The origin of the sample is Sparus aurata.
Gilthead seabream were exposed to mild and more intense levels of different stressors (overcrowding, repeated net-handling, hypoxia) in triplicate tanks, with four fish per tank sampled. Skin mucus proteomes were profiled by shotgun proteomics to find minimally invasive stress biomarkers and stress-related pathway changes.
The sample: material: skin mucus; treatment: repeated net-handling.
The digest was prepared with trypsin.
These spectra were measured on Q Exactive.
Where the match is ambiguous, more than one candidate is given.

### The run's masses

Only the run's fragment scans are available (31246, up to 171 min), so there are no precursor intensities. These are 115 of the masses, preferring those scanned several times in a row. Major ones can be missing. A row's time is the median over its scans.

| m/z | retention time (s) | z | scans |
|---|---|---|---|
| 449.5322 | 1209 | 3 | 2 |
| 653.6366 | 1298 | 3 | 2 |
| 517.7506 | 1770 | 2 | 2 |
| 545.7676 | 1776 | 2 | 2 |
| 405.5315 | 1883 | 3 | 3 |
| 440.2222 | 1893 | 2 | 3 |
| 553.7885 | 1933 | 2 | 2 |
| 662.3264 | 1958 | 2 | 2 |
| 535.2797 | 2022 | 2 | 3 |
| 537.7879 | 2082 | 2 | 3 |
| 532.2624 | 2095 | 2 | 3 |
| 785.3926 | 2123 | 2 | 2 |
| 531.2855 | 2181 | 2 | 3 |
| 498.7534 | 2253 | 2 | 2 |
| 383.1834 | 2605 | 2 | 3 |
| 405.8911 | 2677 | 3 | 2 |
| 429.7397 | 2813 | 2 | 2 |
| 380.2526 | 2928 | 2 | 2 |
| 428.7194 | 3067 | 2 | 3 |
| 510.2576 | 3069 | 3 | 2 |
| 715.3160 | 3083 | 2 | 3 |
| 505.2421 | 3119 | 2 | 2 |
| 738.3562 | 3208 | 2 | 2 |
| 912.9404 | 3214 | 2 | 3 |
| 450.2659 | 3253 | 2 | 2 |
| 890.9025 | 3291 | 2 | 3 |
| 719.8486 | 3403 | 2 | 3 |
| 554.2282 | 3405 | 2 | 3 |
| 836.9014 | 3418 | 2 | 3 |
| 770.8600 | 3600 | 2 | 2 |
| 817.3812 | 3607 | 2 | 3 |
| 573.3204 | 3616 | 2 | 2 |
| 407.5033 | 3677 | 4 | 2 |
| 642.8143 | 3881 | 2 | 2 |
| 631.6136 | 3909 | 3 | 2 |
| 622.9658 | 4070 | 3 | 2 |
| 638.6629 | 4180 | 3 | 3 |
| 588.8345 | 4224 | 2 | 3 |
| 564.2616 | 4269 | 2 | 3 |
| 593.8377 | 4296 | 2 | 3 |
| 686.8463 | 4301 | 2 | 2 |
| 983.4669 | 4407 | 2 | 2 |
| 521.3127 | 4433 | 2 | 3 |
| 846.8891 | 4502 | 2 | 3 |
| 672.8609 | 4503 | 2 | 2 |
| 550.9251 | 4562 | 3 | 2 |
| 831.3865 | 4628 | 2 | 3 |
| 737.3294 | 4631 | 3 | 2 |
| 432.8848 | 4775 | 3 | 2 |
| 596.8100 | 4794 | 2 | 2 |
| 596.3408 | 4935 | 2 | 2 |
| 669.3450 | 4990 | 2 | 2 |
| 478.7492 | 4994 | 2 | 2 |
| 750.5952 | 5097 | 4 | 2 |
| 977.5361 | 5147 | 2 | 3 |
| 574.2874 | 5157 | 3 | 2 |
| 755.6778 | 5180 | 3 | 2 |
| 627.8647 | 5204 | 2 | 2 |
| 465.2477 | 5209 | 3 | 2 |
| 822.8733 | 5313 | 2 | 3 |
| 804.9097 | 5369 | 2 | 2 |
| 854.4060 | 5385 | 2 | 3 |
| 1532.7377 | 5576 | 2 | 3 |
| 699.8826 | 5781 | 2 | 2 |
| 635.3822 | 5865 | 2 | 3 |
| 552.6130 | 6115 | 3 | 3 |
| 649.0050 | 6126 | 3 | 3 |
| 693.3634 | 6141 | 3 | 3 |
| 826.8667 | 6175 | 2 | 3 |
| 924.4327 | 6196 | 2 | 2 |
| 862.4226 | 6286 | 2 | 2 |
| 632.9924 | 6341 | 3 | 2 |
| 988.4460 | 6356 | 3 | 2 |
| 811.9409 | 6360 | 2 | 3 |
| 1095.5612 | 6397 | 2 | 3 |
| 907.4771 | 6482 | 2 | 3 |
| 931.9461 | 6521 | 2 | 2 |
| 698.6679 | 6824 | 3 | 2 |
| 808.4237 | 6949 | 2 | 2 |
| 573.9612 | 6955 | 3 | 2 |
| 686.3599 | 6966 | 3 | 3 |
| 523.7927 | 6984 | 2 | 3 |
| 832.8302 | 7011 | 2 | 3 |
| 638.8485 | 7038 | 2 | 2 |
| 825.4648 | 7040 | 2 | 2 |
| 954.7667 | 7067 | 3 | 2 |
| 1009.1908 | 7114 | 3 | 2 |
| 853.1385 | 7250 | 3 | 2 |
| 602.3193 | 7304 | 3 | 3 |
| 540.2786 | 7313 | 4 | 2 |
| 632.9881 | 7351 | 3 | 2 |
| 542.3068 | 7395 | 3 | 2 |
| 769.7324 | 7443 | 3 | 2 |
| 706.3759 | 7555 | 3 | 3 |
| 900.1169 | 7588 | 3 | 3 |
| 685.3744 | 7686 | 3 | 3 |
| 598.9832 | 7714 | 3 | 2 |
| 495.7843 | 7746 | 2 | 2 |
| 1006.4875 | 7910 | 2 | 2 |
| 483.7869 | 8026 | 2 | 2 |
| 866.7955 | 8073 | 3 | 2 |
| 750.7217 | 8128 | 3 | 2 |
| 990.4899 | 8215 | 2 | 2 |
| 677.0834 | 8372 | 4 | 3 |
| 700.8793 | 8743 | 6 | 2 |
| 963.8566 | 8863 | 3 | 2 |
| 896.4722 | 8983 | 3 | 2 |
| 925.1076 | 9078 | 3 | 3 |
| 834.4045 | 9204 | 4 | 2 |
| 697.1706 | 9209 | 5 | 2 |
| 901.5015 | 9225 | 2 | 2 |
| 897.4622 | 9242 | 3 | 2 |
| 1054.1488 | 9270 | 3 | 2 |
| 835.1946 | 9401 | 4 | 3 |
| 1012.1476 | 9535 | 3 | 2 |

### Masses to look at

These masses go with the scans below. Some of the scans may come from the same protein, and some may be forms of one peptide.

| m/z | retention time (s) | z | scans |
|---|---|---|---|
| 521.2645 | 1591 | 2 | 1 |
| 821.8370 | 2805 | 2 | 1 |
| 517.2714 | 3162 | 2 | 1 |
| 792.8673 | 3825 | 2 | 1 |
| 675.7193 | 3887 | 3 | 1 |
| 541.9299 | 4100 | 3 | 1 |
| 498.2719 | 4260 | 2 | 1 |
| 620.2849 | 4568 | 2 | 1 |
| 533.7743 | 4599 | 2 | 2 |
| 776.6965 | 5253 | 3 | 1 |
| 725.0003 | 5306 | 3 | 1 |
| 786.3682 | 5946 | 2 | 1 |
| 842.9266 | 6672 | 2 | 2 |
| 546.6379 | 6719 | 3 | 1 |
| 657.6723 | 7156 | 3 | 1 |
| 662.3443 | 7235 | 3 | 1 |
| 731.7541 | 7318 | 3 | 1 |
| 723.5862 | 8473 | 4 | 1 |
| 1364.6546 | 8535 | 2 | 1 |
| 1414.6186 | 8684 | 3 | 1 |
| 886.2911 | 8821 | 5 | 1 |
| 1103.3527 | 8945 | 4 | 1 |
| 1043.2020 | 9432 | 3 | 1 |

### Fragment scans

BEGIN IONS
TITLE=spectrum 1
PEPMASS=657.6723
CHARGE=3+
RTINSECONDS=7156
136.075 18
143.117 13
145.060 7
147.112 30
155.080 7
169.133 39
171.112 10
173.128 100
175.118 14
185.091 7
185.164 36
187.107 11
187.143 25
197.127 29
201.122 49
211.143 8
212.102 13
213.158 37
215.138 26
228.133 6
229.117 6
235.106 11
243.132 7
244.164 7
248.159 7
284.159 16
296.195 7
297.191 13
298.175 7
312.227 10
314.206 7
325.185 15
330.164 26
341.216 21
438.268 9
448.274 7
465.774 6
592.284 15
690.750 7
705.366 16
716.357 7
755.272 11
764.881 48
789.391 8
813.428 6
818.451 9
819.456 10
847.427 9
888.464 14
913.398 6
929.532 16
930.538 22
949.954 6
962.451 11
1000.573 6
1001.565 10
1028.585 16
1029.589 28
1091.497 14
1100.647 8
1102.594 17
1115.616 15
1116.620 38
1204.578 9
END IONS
Best match: TVELPGGLLEDHFDTTVK
Probability: 99%
Other possibilities: nothing close
From: Aminopeptidase (ERAP1, A0A671WWM2)
Explained peaks:
y1	147.112
a2	173.128
b2	201.122
int. PGG	212.102
int. GGL	228.133
int. LPGG	325.185
b3	330.164
int. GGLL	341.216
int. PGGLL	438.268
y4	448.274
y13^2+	716.357
y14^2+	764.881
y7	847.427
y8	962.451
y9	1091.497
y10	1204.578

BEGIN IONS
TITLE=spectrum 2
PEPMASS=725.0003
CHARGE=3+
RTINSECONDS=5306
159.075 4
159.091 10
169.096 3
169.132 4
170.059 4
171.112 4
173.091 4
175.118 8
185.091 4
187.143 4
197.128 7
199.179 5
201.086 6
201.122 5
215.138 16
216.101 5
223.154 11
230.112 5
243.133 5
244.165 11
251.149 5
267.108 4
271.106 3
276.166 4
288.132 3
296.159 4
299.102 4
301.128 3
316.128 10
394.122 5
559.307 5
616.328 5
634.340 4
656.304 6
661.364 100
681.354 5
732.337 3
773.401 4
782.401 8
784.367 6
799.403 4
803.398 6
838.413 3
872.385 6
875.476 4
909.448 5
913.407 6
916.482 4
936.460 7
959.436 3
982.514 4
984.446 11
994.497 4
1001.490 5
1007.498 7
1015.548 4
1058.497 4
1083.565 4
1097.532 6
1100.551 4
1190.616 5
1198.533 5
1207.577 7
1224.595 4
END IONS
Best match: WELTEEGTEIAEQGSHEAR at M+1
Probability: 90%
Other possibilities: nothing close
From: Phenylalanine--tRNA ligase alpha subunit (FARSA, A0A671Y4H1)
Explained peaks:
imm W	159.091
y1	175.118
a2	288.132
b2	316.128
y6	656.304
y7	784.367
y16^2+	872.385
y8	913.407
y9	984.446
y10	1097.532

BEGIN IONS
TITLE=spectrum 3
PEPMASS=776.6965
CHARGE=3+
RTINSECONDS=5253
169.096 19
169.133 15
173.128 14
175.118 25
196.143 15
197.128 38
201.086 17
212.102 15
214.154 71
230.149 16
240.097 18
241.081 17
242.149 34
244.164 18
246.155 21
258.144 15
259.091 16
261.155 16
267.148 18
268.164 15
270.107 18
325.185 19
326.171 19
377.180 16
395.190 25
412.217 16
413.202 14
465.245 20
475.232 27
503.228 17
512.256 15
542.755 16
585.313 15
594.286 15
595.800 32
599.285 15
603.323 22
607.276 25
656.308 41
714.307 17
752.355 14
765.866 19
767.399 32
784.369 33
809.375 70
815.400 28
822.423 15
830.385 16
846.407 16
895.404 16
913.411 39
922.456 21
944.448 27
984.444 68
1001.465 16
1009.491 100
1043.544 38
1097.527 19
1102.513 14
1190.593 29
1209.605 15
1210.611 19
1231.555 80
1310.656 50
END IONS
Best match: RWELTEEGTEIAEQGSHEAR
Probability: 99%
Other possibilities: nothing close
From: Phenylalanine--tRNA ligase alpha subunit (FARSA, A0A671Y4H1)
Explained peaks:
y1	175.118
y2	246.155
y4	512.256
b9-H2O^2+	542.755
b4	585.313
y5	599.285
b10-H2O^2+	607.276
y6	656.308
y7	784.369
b6	815.400
y8-H2O	895.404
y8	913.411
b7	944.448
y9	984.444
b8	1001.465
y10	1097.527
b9	1102.513
b10	1231.555
Probable second peptide in the scan: QITSISIGSAEGFNK [z=2] - b2 242.149, y2 261.155, y4 465.245, y5 594.286, y7 752.355, y8 809.375, y9 922.456, y10 1009.491, y12 1209.605, y13 1310.656

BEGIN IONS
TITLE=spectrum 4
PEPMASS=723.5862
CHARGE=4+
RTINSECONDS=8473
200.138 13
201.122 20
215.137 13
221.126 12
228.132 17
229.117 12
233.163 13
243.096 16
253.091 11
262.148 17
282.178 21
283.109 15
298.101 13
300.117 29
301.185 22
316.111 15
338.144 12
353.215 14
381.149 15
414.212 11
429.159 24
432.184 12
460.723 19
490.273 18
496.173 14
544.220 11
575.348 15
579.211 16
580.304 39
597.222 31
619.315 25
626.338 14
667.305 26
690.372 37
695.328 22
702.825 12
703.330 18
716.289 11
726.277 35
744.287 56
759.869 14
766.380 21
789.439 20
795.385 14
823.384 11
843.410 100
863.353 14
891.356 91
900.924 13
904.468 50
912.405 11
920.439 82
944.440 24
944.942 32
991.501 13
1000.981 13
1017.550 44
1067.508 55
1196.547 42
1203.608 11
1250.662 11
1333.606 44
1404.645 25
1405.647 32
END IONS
Best match: DQHDTFFLSDPALAHEFPQDYLER
Probability: 99%
Other possibilities: nothing close
From: Phenylalanine--tRNA ligase alpha subunit (FARSA, A0A671Y4H1)
Explained peaks:
int. LS	201.122
int. HD	253.091
int. PAL	282.178
int. SDP	300.117
int. AHE	338.144
int. PALA	353.215
b3	381.149
y7^2+	460.723
int. PALAH	490.273
b4	496.173
b5-H2O	579.211
y4	580.304
b5	597.222
int. PALAHE	619.315
y10^2+	667.305
y5	695.328
y11^2+	702.825
y11^2+ isotope	703.330
a6	716.289
b6-H2O	726.277
b6	744.287
y6	823.384
y14^2+	843.410
b7	891.356
y15^2+	900.924
y7	920.439
y16^2+	944.440
y16^2+ isotope	944.942
y17^2+	1000.981
y8	1067.508
y9	1196.547
y10	1333.606
y11	1404.645
y11 isotope	1405.647

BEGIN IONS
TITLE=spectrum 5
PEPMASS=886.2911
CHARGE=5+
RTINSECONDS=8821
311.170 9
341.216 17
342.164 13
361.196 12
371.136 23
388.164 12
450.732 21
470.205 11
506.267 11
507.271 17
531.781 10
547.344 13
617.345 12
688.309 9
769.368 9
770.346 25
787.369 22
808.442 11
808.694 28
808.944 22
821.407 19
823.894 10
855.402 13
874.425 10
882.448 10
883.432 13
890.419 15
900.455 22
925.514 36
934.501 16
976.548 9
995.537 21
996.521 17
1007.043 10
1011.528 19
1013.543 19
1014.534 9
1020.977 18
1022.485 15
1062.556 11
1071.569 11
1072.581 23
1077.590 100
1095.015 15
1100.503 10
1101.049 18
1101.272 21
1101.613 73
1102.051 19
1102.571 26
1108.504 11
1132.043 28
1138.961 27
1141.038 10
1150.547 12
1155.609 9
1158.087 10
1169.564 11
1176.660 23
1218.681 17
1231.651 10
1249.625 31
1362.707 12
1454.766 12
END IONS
Best match: QMQVSNVLLLAPEGVRPLQVLEYPQFHQLALRPDSVLTK
Probability: 90%
Other possibilities: nothing close
From: Aminopeptidase (ERAP1, A0A671WWM2)
Explained peaks:
int. LQV	341.216
b3-NH3	371.136
b3	388.164
b4-NH3	470.205
y5	547.344
y16^3+	617.345
b6	688.309
b7-H2O	769.368
b7-NH3	770.346
b7	787.369
b8-H2O	882.448
b8-NH3	883.432
b8	900.455
y16^2+	925.514
b9-H2O	995.537
b9-NH3	996.521
y17^2+	1007.043
b9	1013.543
y18-H2O^2+	1062.556
y18^2+	1071.569
b28^3+	1072.581
y28^3+	1077.590
y29^3+	1101.272
y29^3+ isotope	1101.613
y30^3+	1138.961
y31^3+	1176.660

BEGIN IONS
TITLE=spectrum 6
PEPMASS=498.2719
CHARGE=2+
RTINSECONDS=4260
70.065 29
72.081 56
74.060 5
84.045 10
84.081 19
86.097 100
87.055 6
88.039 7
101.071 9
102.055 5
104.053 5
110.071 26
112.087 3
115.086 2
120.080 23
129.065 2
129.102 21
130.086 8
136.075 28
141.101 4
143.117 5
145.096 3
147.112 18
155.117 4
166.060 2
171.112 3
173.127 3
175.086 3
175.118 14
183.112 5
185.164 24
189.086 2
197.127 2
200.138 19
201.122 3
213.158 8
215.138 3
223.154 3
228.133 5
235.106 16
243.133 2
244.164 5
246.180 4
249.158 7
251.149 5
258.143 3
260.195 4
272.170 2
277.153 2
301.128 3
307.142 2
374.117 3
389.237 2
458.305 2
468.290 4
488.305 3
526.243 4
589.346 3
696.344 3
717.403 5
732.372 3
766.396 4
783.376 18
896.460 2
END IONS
Best match: VLSGLYMGR
Probability: 98%
Other possibilities: nothing close
From: GCN1 activator of EIF2AK4 (GCN1, A0A671VNW3)
Explained peaks:
imm V	72.081
imm L/I	86.097
imm M	104.053
imm R-NH3	112.087
imm Y	136.075
int. GL-CO	143.117
int. GL	171.112
int. LS-CO	173.127
y1	175.118
int. LS-H2O	183.112
a2	185.164
int. LS	201.122
b2	213.158
int. LY-CO	249.158
int. LSG	258.143
int. LY	277.153
y4	526.243
y6	696.344
y7	783.376
y8	896.460

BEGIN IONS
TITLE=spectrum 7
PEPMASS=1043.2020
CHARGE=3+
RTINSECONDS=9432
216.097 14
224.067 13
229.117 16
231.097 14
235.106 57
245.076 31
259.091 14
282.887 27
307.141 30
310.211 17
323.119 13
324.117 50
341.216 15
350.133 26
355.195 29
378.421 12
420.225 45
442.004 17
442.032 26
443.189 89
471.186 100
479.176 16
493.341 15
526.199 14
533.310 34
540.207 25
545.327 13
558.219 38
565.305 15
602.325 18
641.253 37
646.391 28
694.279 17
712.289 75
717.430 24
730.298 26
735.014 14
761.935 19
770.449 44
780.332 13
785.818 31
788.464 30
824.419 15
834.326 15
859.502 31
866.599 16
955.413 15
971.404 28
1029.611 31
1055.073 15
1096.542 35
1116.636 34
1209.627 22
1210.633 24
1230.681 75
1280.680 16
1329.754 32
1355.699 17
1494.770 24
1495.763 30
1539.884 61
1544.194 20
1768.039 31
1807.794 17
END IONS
Best match: [-17.0265]-QPDFSTASATILDEEPIVNSGLAAALLLC[+57.0215]K
Probability: 99%
Other possibilities: nothing close
From: Spliceosome associated factor 1, recruiter of U4/U6.U5 tri-snRNP (sart1, A0A671YAQ5)
Explained peaks:
int. LD	229.117
int. EE-CO	231.097
int. FS	235.106
int. DE	245.076
int. EE	259.091
y2	307.141
int. PIV	310.211
b3	324.117
int. DFS	350.133
y3	420.225
a4	443.189
b4	471.186
y4	533.310
b5-H2O	540.207
b5	558.219
b6-H2O	641.253
y5	646.391
b7-H2O	712.289
y6	717.430
b7	730.298
y15-NH3^2+	761.935
y15^2+	770.449
y7	788.464
y8	859.502
b10-H2O	971.404
y10	1029.611
y11	1116.636
y12	1230.681
y13	1329.754
y15	1539.884

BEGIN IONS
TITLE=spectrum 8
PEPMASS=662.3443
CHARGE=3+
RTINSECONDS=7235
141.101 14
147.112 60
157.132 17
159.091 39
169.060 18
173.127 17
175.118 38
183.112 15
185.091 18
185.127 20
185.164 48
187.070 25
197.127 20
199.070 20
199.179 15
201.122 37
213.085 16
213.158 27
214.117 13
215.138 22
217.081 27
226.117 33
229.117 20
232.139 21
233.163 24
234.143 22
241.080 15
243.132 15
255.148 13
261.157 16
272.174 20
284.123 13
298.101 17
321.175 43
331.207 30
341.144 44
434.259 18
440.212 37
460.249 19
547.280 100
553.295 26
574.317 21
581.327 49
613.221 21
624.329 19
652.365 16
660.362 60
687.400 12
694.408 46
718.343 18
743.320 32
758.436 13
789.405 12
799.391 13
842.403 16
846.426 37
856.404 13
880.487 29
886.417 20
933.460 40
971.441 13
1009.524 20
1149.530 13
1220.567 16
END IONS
Best match: VLPQDVLASESGELSEVGR
Probability: 99%
Other possibilities: nothing close
From: GCN1 activator of EIF2AK4 (GCN1, A0A671VNW3)
Explained peaks:
y1	175.118
a2	185.164
b2	213.158
y2	232.139
y3	331.207
int. PQD	341.144
int. PQDV	440.212
y4	460.249
y5	547.280
b5	553.295
int. PQDVLA	624.329
b6	652.365
y6	660.362
y7	789.405
y8	846.426
y9	933.460
y11	1149.530
y12	1220.567

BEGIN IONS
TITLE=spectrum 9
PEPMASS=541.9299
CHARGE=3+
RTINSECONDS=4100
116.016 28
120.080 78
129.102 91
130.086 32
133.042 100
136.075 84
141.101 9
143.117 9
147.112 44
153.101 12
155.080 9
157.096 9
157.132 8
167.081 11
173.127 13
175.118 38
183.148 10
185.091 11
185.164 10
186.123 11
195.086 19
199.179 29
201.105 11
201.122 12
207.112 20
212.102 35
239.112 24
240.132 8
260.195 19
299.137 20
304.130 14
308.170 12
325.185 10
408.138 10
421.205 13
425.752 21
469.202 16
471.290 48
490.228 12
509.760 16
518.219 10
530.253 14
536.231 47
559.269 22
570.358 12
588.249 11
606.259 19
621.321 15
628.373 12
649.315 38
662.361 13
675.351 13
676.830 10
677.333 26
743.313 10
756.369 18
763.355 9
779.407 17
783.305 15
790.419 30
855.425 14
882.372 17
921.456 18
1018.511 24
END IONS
Best match: HTTEHPMQC[+57.0215]ILTR
Probability: 99%
Other possibilities: nothing close
From: RING-type E3 ubiquitin transferase (KCMF1, A0A671XPS7)
Explained peaks:
imm C(cam)	133.042
y1	175.118
y3-H2O^2+	186.123
b2	239.112
b4	469.202
y8^2+	509.760
b5-H2O	588.249
b5	606.259
y5	662.361
y6	790.419
y7	921.456
y8	1018.511

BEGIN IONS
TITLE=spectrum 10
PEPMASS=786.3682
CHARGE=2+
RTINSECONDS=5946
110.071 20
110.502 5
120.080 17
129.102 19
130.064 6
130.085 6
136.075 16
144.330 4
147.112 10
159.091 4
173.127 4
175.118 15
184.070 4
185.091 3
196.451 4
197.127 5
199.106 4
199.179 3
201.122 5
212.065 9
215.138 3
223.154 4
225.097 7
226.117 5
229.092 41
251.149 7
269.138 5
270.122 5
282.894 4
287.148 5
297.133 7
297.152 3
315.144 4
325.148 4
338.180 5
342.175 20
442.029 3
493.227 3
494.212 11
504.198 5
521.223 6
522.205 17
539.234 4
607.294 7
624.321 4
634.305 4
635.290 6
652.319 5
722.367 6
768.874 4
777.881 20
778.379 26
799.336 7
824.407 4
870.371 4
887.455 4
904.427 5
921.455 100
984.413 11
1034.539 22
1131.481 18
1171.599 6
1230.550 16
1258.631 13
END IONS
Best match: NNIVFNATSEFC[+57.0215]R
Probability: 99%
Other possibilities: nothing close
From: Spliceosome associated factor 1, recruiter of U4/U6.U5 tri-snRNP (sart1, A0A671YAQ5)
Explained peaks:
imm F	120.080
y1	175.118
b2-NH3	212.065
b2	229.092
b3-NH3	325.148
b3	342.175
y6	799.336
y7	870.371
y8	984.413
y9	1131.481
y10	1230.550

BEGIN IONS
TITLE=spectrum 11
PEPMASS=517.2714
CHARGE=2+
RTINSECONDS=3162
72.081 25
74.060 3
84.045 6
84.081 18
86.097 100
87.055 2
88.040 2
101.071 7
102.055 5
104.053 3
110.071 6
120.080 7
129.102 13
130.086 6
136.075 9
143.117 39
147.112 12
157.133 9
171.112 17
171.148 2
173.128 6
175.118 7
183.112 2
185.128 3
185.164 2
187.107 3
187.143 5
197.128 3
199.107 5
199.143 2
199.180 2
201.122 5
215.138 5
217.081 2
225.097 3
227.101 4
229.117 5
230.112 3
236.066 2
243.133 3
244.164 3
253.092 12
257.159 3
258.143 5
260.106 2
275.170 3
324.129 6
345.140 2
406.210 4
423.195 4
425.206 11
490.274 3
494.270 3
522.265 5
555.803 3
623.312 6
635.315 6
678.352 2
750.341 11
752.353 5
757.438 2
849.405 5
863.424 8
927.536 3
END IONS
Best match: GLLDTQMQK
Probability: 99%
Other possibilities: nothing close
From: Spliceosome associated factor 1, recruiter of U4/U6.U5 tri-snRNP (sart1, A0A671YAQ5)
Explained peaks:
imm T	74.060
imm Q-NH3	84.045
imm K-NH3	84.081
imm L/I	86.097
imm D	88.040
imm Q	101.071
imm M	104.053
y1-H2O	129.102
y1-NH3	130.086
a2	143.117
y1	147.112
b2	171.112
int. LD-CO	201.122
int. DT	217.081
int. LD	229.117
int. TQ	230.112
y2-H2O	257.159
y2-NH3	258.143
int. QM	260.106
y2	275.170
int. DTQ	345.140
y3	406.210
y5	635.315
y6	750.341
y7	863.424

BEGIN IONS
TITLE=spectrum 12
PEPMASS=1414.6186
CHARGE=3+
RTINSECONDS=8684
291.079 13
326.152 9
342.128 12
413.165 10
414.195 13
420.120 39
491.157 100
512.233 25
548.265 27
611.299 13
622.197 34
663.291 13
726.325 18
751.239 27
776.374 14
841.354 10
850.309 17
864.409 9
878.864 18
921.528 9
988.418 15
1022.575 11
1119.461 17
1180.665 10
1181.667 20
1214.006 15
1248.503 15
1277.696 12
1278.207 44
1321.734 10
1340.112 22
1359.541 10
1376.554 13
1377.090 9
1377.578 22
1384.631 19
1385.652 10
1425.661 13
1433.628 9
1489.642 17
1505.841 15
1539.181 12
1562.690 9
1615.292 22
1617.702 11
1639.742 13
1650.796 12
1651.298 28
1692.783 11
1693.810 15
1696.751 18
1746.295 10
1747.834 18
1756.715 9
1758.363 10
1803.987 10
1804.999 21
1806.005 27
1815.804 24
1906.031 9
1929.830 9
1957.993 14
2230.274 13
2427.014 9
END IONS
Best match: C[+39.9949]FEAMEVDSLSSSHPVSTHVENPTQIQEMFDDVSYDK
Probability: 75%
Other possibilities: nothing close
From: Aminopeptidase (ERAP1, A0A671WWM2), if the peptide is right
Explained peaks:
b2	291.079
b3	420.120
b4	491.157
y4	512.233
y5	611.299
b5	622.197
y6	726.325
b6	751.239
y7	841.354
b7	850.309
y8	988.418
y9	1119.461
b22^2+	1214.006
y10	1248.503
y23^2+	1340.112
y11-NH3	1359.541
y11	1376.554
b25^2+	1377.090
b26^2+	1433.628
y12	1489.642
y27^2+	1539.181
y13	1617.702
y30^2+	1696.751
y31^2+	1746.295
y15	1815.804
y16	1929.830
b22	2427.014

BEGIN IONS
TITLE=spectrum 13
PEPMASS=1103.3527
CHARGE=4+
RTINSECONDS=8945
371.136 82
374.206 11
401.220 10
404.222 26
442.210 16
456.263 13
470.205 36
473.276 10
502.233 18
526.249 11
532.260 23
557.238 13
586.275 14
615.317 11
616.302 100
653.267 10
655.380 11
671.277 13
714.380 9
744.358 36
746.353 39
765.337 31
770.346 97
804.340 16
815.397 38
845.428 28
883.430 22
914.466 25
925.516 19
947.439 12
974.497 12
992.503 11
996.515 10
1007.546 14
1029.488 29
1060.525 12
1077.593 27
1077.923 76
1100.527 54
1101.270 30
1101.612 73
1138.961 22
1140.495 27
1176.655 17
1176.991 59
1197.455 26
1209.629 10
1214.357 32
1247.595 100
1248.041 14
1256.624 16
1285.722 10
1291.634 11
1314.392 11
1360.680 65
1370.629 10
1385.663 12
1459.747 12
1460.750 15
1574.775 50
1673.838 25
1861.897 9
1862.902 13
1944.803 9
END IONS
Against scan 5, this peptide measures about 17.04 Da lighter. Shared peaks include scan 5's y16^2+, y28^3+, y29^3+, y30^3+ and y31^3+. Moved by the same mass: scan 5's b3 to 371.136, b6 to 671.277, b7 to 770.346, b8 to 883.430, b9 to 996.515.
Best match: [-17.0265]-QMQVSNVLLLAPEGVRPLQVLEYPQFHQLALRPDSVLTK
Probability: 90%
Other possibilities: nothing close
From: Aminopeptidase (ERAP1, A0A671WWM2)
Explained peaks:
b3	371.136
a4	442.210
b4	470.205
b5	557.238
b6-H2O	653.267
b6	671.277
b7	770.346
b8	883.430
y16^2+	925.516
b9	996.515
y28^3+	1077.593
y28^3+ isotope	1077.923
y29^3+	1101.270
y29^3+ isotope	1101.612
y30^3+	1138.961
y31^3+	1176.655
y31^3+ isotope	1176.991
y32^3+	1214.357
y35^3+	1314.392

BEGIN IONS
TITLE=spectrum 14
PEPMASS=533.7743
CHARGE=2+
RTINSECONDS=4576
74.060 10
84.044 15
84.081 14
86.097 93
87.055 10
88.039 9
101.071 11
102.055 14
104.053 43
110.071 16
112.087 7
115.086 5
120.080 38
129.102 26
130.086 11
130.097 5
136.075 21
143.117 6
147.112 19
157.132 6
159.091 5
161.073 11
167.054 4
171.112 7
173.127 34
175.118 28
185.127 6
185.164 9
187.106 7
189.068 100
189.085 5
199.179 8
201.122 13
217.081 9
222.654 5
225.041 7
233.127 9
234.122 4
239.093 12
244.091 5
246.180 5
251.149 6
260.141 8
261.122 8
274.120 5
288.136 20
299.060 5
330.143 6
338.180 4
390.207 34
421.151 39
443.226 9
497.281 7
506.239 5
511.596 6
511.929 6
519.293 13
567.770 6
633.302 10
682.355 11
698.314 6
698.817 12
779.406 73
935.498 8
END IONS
Best match: MGVPYC[+57.0215]IVK
Probability: 99%
Other possibilities: nothing close
From: 60S ribosomal protein L7a (RPL7A, A0A671W8S7)
Explained peaks:
imm K-NH3	84.081
imm L/I	86.097
imm M	104.053
y1-H2O	129.102
y1-NH3	130.086
imm Y	136.075
y1	147.112
a2	161.073
b2	189.068
int. PY-CO	233.127
y2	246.180
a3	260.141
int. PY	261.122
int. C[+57.0215]I	274.120
b3	288.136
y6^2+	390.207
int. PYC[+57.0215]	421.151
y4	519.293
int. PYC[+57.0215]IV	633.302
y5	682.355
y6	779.406
y8	935.498

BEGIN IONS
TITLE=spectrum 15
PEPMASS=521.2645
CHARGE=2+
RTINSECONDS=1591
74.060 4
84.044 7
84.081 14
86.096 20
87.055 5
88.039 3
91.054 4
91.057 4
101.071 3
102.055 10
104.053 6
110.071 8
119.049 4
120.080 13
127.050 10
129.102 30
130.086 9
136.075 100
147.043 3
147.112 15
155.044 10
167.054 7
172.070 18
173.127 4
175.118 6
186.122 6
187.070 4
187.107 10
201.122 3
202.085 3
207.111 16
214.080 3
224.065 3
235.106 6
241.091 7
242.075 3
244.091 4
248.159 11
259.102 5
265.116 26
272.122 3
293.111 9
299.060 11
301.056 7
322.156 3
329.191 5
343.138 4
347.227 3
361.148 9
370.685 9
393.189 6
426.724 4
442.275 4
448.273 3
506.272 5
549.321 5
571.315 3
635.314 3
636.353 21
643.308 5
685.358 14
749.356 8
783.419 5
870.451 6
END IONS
Best match: GNSFSTTVTK
Probability: 99%
Other possibilities: nothing close
From: Phenylalanine--tRNA ligase alpha subunit (FARSA, A0A671Y4H1)
Explained peaks:
imm T	74.060
imm K-NH3	84.081
imm N	87.055
imm F	120.080
y1-H2O	129.102
y1-NH3	130.086
y1	147.112
b2-NH3	155.044
b2	172.070
b3-H2O	241.091
b3-NH3	242.075
y2	248.159
b3	259.102
y3	347.227
y8-H2O^2+	426.724
y4	448.273
y5	549.321
y6	636.353
y7	783.419
y8	870.451

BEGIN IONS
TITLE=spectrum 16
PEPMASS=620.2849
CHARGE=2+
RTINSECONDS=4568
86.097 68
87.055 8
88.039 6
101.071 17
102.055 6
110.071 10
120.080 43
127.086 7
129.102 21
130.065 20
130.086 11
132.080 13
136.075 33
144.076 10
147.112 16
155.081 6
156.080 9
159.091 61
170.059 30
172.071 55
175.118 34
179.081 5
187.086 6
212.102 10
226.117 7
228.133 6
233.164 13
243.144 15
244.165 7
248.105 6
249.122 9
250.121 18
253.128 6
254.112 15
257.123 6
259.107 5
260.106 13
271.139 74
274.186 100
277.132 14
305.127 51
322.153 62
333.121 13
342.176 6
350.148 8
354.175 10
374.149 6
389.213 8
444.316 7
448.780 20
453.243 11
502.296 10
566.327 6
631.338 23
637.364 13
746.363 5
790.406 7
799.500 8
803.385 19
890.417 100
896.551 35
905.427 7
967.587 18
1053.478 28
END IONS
Best match: WYSGDELDVR
Probability: 99%
Other possibilities: nothing close
From: Aminopeptidase (ERAP1, A0A671WWM2)
Explained peaks:
imm L/I	86.097
imm D	88.039
imm E	102.055
imm Y	136.075
imm W	159.091
y1	175.118
y2	274.186
a2	322.153
b2	350.148
y3	389.213
y4	502.296
y5	631.338
y6	746.363
y7	803.385
y8	890.417
y9	1053.478

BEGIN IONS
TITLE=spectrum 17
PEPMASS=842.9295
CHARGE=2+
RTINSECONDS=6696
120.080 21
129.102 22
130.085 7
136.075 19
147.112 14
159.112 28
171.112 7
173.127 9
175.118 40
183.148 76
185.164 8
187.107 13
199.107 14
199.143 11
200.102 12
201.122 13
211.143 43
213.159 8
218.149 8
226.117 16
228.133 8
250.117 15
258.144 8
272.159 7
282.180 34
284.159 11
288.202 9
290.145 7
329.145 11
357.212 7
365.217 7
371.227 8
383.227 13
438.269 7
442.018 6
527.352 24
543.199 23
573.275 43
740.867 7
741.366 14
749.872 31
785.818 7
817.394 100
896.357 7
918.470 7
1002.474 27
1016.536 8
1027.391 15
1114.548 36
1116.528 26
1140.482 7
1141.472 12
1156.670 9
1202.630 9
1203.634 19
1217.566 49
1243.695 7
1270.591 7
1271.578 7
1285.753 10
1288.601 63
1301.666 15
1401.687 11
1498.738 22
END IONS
Best match: SVPIATNGQPFPWDR
Probability: 99%
Other possibilities: nothing close
From: Aminopeptidase (ERAP1, A0A671WWM2)
Explained peaks:
imm F	120.080
a2	159.112
y1	175.118
int. PI-CO	183.148
b2	187.107
int. PI	211.143
int. QP	226.117
int. PIA	282.180
b3	284.159
y2	290.145
int. PIAT	383.227
y4	573.275
y13-H2O^2+	740.867
y13-NH3^2+	741.366
y13^2+	749.872
y6	817.394
y8	1002.474
y10	1217.566
y11-H2O	1270.591
y11-NH3	1271.578
y11	1288.601
y12	1401.687
y13	1498.738

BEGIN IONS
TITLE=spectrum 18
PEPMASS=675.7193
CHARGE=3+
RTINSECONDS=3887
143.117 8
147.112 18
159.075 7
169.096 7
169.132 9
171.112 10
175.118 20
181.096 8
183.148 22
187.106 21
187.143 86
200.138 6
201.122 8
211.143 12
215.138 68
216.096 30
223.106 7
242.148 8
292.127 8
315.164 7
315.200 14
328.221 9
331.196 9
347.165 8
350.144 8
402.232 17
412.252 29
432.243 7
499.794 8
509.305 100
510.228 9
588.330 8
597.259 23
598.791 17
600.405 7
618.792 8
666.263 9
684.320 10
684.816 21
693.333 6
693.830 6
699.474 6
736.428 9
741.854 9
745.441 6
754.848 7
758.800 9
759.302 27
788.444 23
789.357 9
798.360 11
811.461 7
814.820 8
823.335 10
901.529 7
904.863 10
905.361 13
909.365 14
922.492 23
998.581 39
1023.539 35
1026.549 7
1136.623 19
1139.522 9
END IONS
Best match: SQVKPVTASQPILSSVGPTK at M+1
Probability: 90%
Other possibilities: nothing close
From: E3 ubiquitin-protein ligase (HECTD1, A0A671UDV7)
Explained peaks:
y1	147.112
b2	216.096
y5-H2O^2+	242.148
b3	315.164
y4	402.232
y10^2+	499.794
y6	588.330
y8	788.444
b8	811.461
y9	901.529
y10	998.581
b10	1026.549

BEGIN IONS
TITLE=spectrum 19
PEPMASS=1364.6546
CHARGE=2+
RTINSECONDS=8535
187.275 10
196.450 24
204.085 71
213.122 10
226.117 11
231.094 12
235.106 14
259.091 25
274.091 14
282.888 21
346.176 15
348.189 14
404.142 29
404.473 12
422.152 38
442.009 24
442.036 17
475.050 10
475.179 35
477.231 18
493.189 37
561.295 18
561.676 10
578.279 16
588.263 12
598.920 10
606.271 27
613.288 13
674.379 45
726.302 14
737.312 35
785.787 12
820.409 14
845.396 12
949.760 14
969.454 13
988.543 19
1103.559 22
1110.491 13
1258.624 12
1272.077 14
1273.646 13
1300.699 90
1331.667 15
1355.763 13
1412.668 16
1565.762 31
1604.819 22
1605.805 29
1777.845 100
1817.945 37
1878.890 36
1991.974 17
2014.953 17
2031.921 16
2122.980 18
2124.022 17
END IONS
Best match: EEYAIMLTPDGELYDNSIIQSAQK
Probability: 99%
Other possibilities: nothing close
From: GCN1 activator of EIF2AK4 (GCN1, A0A671VNW3)
Explained peaks:
a2	231.094
int. YA	235.106
b2	259.091
int. MLT	346.176
int. YAI	348.189
b3-H2O	404.142
b3	422.152
b4-H2O	475.179
int. EYAI	477.231
b4	493.189
y5	561.295
a5	578.279
b5-H2O	588.263
b5	606.271
y6	674.379
b6	737.312
y9	988.543
y10	1103.559
y14	1565.762
y16	1777.845
y17	1878.890
y18	1991.974

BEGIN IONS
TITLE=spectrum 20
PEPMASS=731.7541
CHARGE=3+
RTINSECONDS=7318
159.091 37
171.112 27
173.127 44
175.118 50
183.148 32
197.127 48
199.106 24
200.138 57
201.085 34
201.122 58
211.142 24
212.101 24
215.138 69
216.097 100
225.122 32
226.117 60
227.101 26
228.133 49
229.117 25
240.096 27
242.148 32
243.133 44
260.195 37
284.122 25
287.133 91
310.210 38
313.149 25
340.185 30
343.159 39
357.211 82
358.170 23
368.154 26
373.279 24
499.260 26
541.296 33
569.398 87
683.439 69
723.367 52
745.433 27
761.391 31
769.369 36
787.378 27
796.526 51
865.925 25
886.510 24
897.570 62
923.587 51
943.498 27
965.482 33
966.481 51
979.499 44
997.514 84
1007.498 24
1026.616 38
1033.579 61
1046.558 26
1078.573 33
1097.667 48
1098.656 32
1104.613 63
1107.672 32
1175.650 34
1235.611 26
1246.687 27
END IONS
Best match: ELGTKEEPLVAETINPVLIK
Probability: 99%
Other possibilities: nothing close
From: Spliceosome associated factor 1, recruiter of U4/U6.U5 tri-snRNP (sart1, A0A671YAQ5)
Explained peaks:
a2	215.138
b2-H2O	225.122
b2	243.133
y2	260.195
int. PLV	310.210
int. EPL	340.185
y3	373.279
b9^2+	499.260
y5	569.398
y6	683.439
b7-H2O	769.369
b7	787.378
y7	796.526
y8	897.570
b9-H2O	979.499
b9	997.514
y9	1026.616
b10-H2O	1078.573
Probable second peptide in the scan: TNAAAFLQHLTFK [z=2] - b2 216.097, b3 287.133, b4 358.170, y7 886.510, y8 1033.579, y9 1104.613, y10 1175.650, y11 1246.687

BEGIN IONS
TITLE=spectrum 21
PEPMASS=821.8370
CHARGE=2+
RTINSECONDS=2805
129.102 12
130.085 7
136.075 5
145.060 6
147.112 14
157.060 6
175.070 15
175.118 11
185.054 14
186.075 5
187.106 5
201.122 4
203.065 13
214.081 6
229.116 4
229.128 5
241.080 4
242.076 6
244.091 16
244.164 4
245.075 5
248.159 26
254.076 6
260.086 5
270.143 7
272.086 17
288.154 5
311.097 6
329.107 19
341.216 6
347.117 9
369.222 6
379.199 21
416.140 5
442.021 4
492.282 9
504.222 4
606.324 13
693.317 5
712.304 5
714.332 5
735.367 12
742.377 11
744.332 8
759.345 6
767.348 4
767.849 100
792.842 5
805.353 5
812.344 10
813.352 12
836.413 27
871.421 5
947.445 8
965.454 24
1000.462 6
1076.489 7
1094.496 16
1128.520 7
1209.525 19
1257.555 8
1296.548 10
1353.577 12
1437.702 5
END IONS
Best match: DSSGSDEETENLMTK
Probability: 90%
Other possibilities: nothing close
From: GCN1 activator of EIF2AK4 (GCN1, A0A671VNW3)
Explained peaks:
y1-H2O	129.102
y1-NH3	130.085
int. SG	145.060
y1	147.112
a2	175.070
b2-H2O	185.054
b2	203.065
int. GSD-H2O	242.076
int. EN	244.091
int. DE	245.075
y2	248.159
int. GSD	260.086
b3-H2O	272.086
b4-H2O	329.107
b4	347.117
y3	379.199
b5-H2O	416.140
y4	492.282
y5	606.324
y6	735.367
y7	836.413
y8-H2O	947.445
y8	965.454
y9-H2O	1076.489
y9	1094.496
y10	1209.525
y11	1296.548
y12	1353.577

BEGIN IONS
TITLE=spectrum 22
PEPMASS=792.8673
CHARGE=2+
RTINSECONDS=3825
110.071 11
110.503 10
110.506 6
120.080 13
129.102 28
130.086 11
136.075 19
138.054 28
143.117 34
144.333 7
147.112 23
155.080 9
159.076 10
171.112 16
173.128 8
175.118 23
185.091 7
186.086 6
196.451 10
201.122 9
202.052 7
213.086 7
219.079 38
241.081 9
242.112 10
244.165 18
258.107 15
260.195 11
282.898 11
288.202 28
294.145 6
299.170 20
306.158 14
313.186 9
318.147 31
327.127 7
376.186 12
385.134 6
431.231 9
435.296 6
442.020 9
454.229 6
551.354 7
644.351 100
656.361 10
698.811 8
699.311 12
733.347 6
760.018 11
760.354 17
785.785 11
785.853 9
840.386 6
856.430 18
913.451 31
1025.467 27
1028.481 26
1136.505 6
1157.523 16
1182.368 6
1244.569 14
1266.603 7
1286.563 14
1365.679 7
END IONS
Best match: GIQEEDGPDPQIMR
Probability: 99%
Other possibilities: nothing close
From: Pre-B-cell leukemia transcription factor 1-like (LOC115582743, A0A671WLX9)
Explained peaks:
a2	143.117
b2	171.112
y1	175.118
b3	299.170
y2	306.158
int. DGPD	385.134
int. DPQI	454.229
y5	644.351
y12-H2O^2+	698.811
y12-H2O^2+ isotope	699.311
y7	856.430
y8	913.451
y9	1028.481
y10	1157.523
y11	1286.563

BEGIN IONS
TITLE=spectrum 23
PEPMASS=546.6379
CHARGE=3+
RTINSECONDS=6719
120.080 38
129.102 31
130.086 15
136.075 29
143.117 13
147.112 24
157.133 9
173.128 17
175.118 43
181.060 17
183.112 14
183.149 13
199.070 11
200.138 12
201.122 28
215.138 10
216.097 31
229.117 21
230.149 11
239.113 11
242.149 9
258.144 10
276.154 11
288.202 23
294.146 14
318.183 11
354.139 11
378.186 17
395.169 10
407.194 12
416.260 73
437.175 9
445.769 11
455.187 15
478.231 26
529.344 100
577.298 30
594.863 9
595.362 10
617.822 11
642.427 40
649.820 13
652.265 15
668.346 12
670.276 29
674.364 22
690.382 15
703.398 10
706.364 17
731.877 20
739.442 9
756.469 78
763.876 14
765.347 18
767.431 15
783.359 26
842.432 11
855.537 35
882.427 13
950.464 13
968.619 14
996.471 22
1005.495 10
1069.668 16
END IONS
Best match: SQSEHTIVNLLQLR
Probability: 99%
Other possibilities: nothing close
From: GCN1 activator of EIF2AK4 (GCN1, A0A671VNW3)
Explained peaks:
y1	175.118
b2-NH3	199.070
int. TI	215.138
b2	216.097
int. HT	239.113
int. LQ	242.149
y2	288.202
int. SEH	354.139
y3	416.260
int. SEHT	455.187
y4	529.344
y10-H2O^2+	594.863
y10-H2O^2+ isotope	595.362
y5	642.427
b6-H2O	652.265
b6	670.276
y6-NH3	739.442
y6	756.469
b7-H2O	765.347
b7	783.359
y7	855.537
b8	882.427
y8	968.619
b9	996.471
y9	1069.668
Probable second peptide in the scan: GLGHQVATDALVAMEK [z=3] - y1 147.112, y2 276.154, y3 407.194, y4 478.231, y5 577.298, y6 690.382, b10 950.464

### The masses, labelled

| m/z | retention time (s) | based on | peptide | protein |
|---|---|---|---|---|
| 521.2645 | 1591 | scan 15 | GNSFSTTVTK | FARSA |
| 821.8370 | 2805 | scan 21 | DSSGSDEETENLMTK | GCN1 |
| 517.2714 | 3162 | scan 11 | GLLDTQMQK | sart1 |
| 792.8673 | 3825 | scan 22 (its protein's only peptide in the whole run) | GIQEEDGPDPQIMR | Pre-B-cell leukemia transcription factor 1-like (A0A671WLX9) (rests on one peptide) |
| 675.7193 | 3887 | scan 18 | SQVKPVTASQPILSSVGPTK at M+1 | HECTD1 |
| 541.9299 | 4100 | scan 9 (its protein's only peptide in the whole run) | HTTEHPMQC[+57.0215]ILTR | KCMF1 (rests on one peptide) |
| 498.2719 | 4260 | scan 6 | VLSGLYMGR | GCN1 |
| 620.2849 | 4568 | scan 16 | WYSGDELDVR | ERAP1 |
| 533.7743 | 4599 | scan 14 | MGVPYC[+57.0215]IVK | RPL7A |
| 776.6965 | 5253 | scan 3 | RWELTEEGTEIAEQGSHEAR | FARSA |
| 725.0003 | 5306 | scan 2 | WELTEEGTEIAEQGSHEAR at M+1 | FARSA |
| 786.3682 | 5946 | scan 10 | NNIVFNATSEFC[+57.0215]R | sart1 |
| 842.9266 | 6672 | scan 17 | SVPIATNGQPFPWDR | ERAP1 |
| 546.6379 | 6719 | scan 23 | SQSEHTIVNLLQLR | GCN1 |
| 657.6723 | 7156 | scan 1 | TVELPGGLLEDHFDTTVK | ERAP1 |
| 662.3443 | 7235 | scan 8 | VLPQDVLASESGELSEVGR | GCN1 |
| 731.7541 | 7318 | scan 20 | ELGTKEEPLVAETINPVLIK | sart1 |
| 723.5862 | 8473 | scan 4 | DQHDTFFLSDPALAHEFPQDYLER | FARSA |
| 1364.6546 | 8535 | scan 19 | EEYAIMLTPDGELYDNSIIQSAQK | GCN1 |
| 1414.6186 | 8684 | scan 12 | C[+39.9949]FEAMEVDSLSSSHPVSTHVENPTQIQEMFDDVSYDK (uncertain) | ERAP1, if the peptide is right |
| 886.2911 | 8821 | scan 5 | QMQVSNVLLLAPEGVRPLQVLEYPQFHQLALRPDSVLTK | ERAP1 |
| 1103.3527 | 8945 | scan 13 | [-17.0265]-QMQVSNVLLLAPEGVRPLQVLEYPQFHQLALRPDSVLTK | ERAP1 |
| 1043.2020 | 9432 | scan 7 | [-17.0265]-QPDFSTASATILDEEPIVNSGLAAALLLC[+57.0215]K | sart1 |

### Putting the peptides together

- Scans 1, 5, 13, 16 and 17: 4 peptides of Aminopeptidase (ERAP1, A0A671WWM2). These scans cover residues 30-44, 92-130, 213-230 and 503-512 of its 940 residues. Scan 12 may belong here too.
- Scans 2, 3, 4 and 15: 4 peptides of Phenylalanine--tRNA ligase alpha subunit (FARSA, A0A671Y4H1). These scans cover residues 60-79, 178-187 and 272-295 of its 505 residues.
- Scans 6, 8, 19, 21 and 23: 5 peptides of GCN1 activator of EIF2AK4 (GCN1, A0A671VNW3). These scans cover residues 605-623, 749-772, 978-992, 1871-1879 and 2595-2608 of its 2656 residues.
- Scans 7, 10, 11 and 20: 4 peptides of Spliceosome associated factor 1, recruiter of U4/U6.U5 tri-snRNP (sart1, A0A671YAQ5). These scans cover residues 121-140, 532-544, 600-629 and 632-640 of its 783 residues.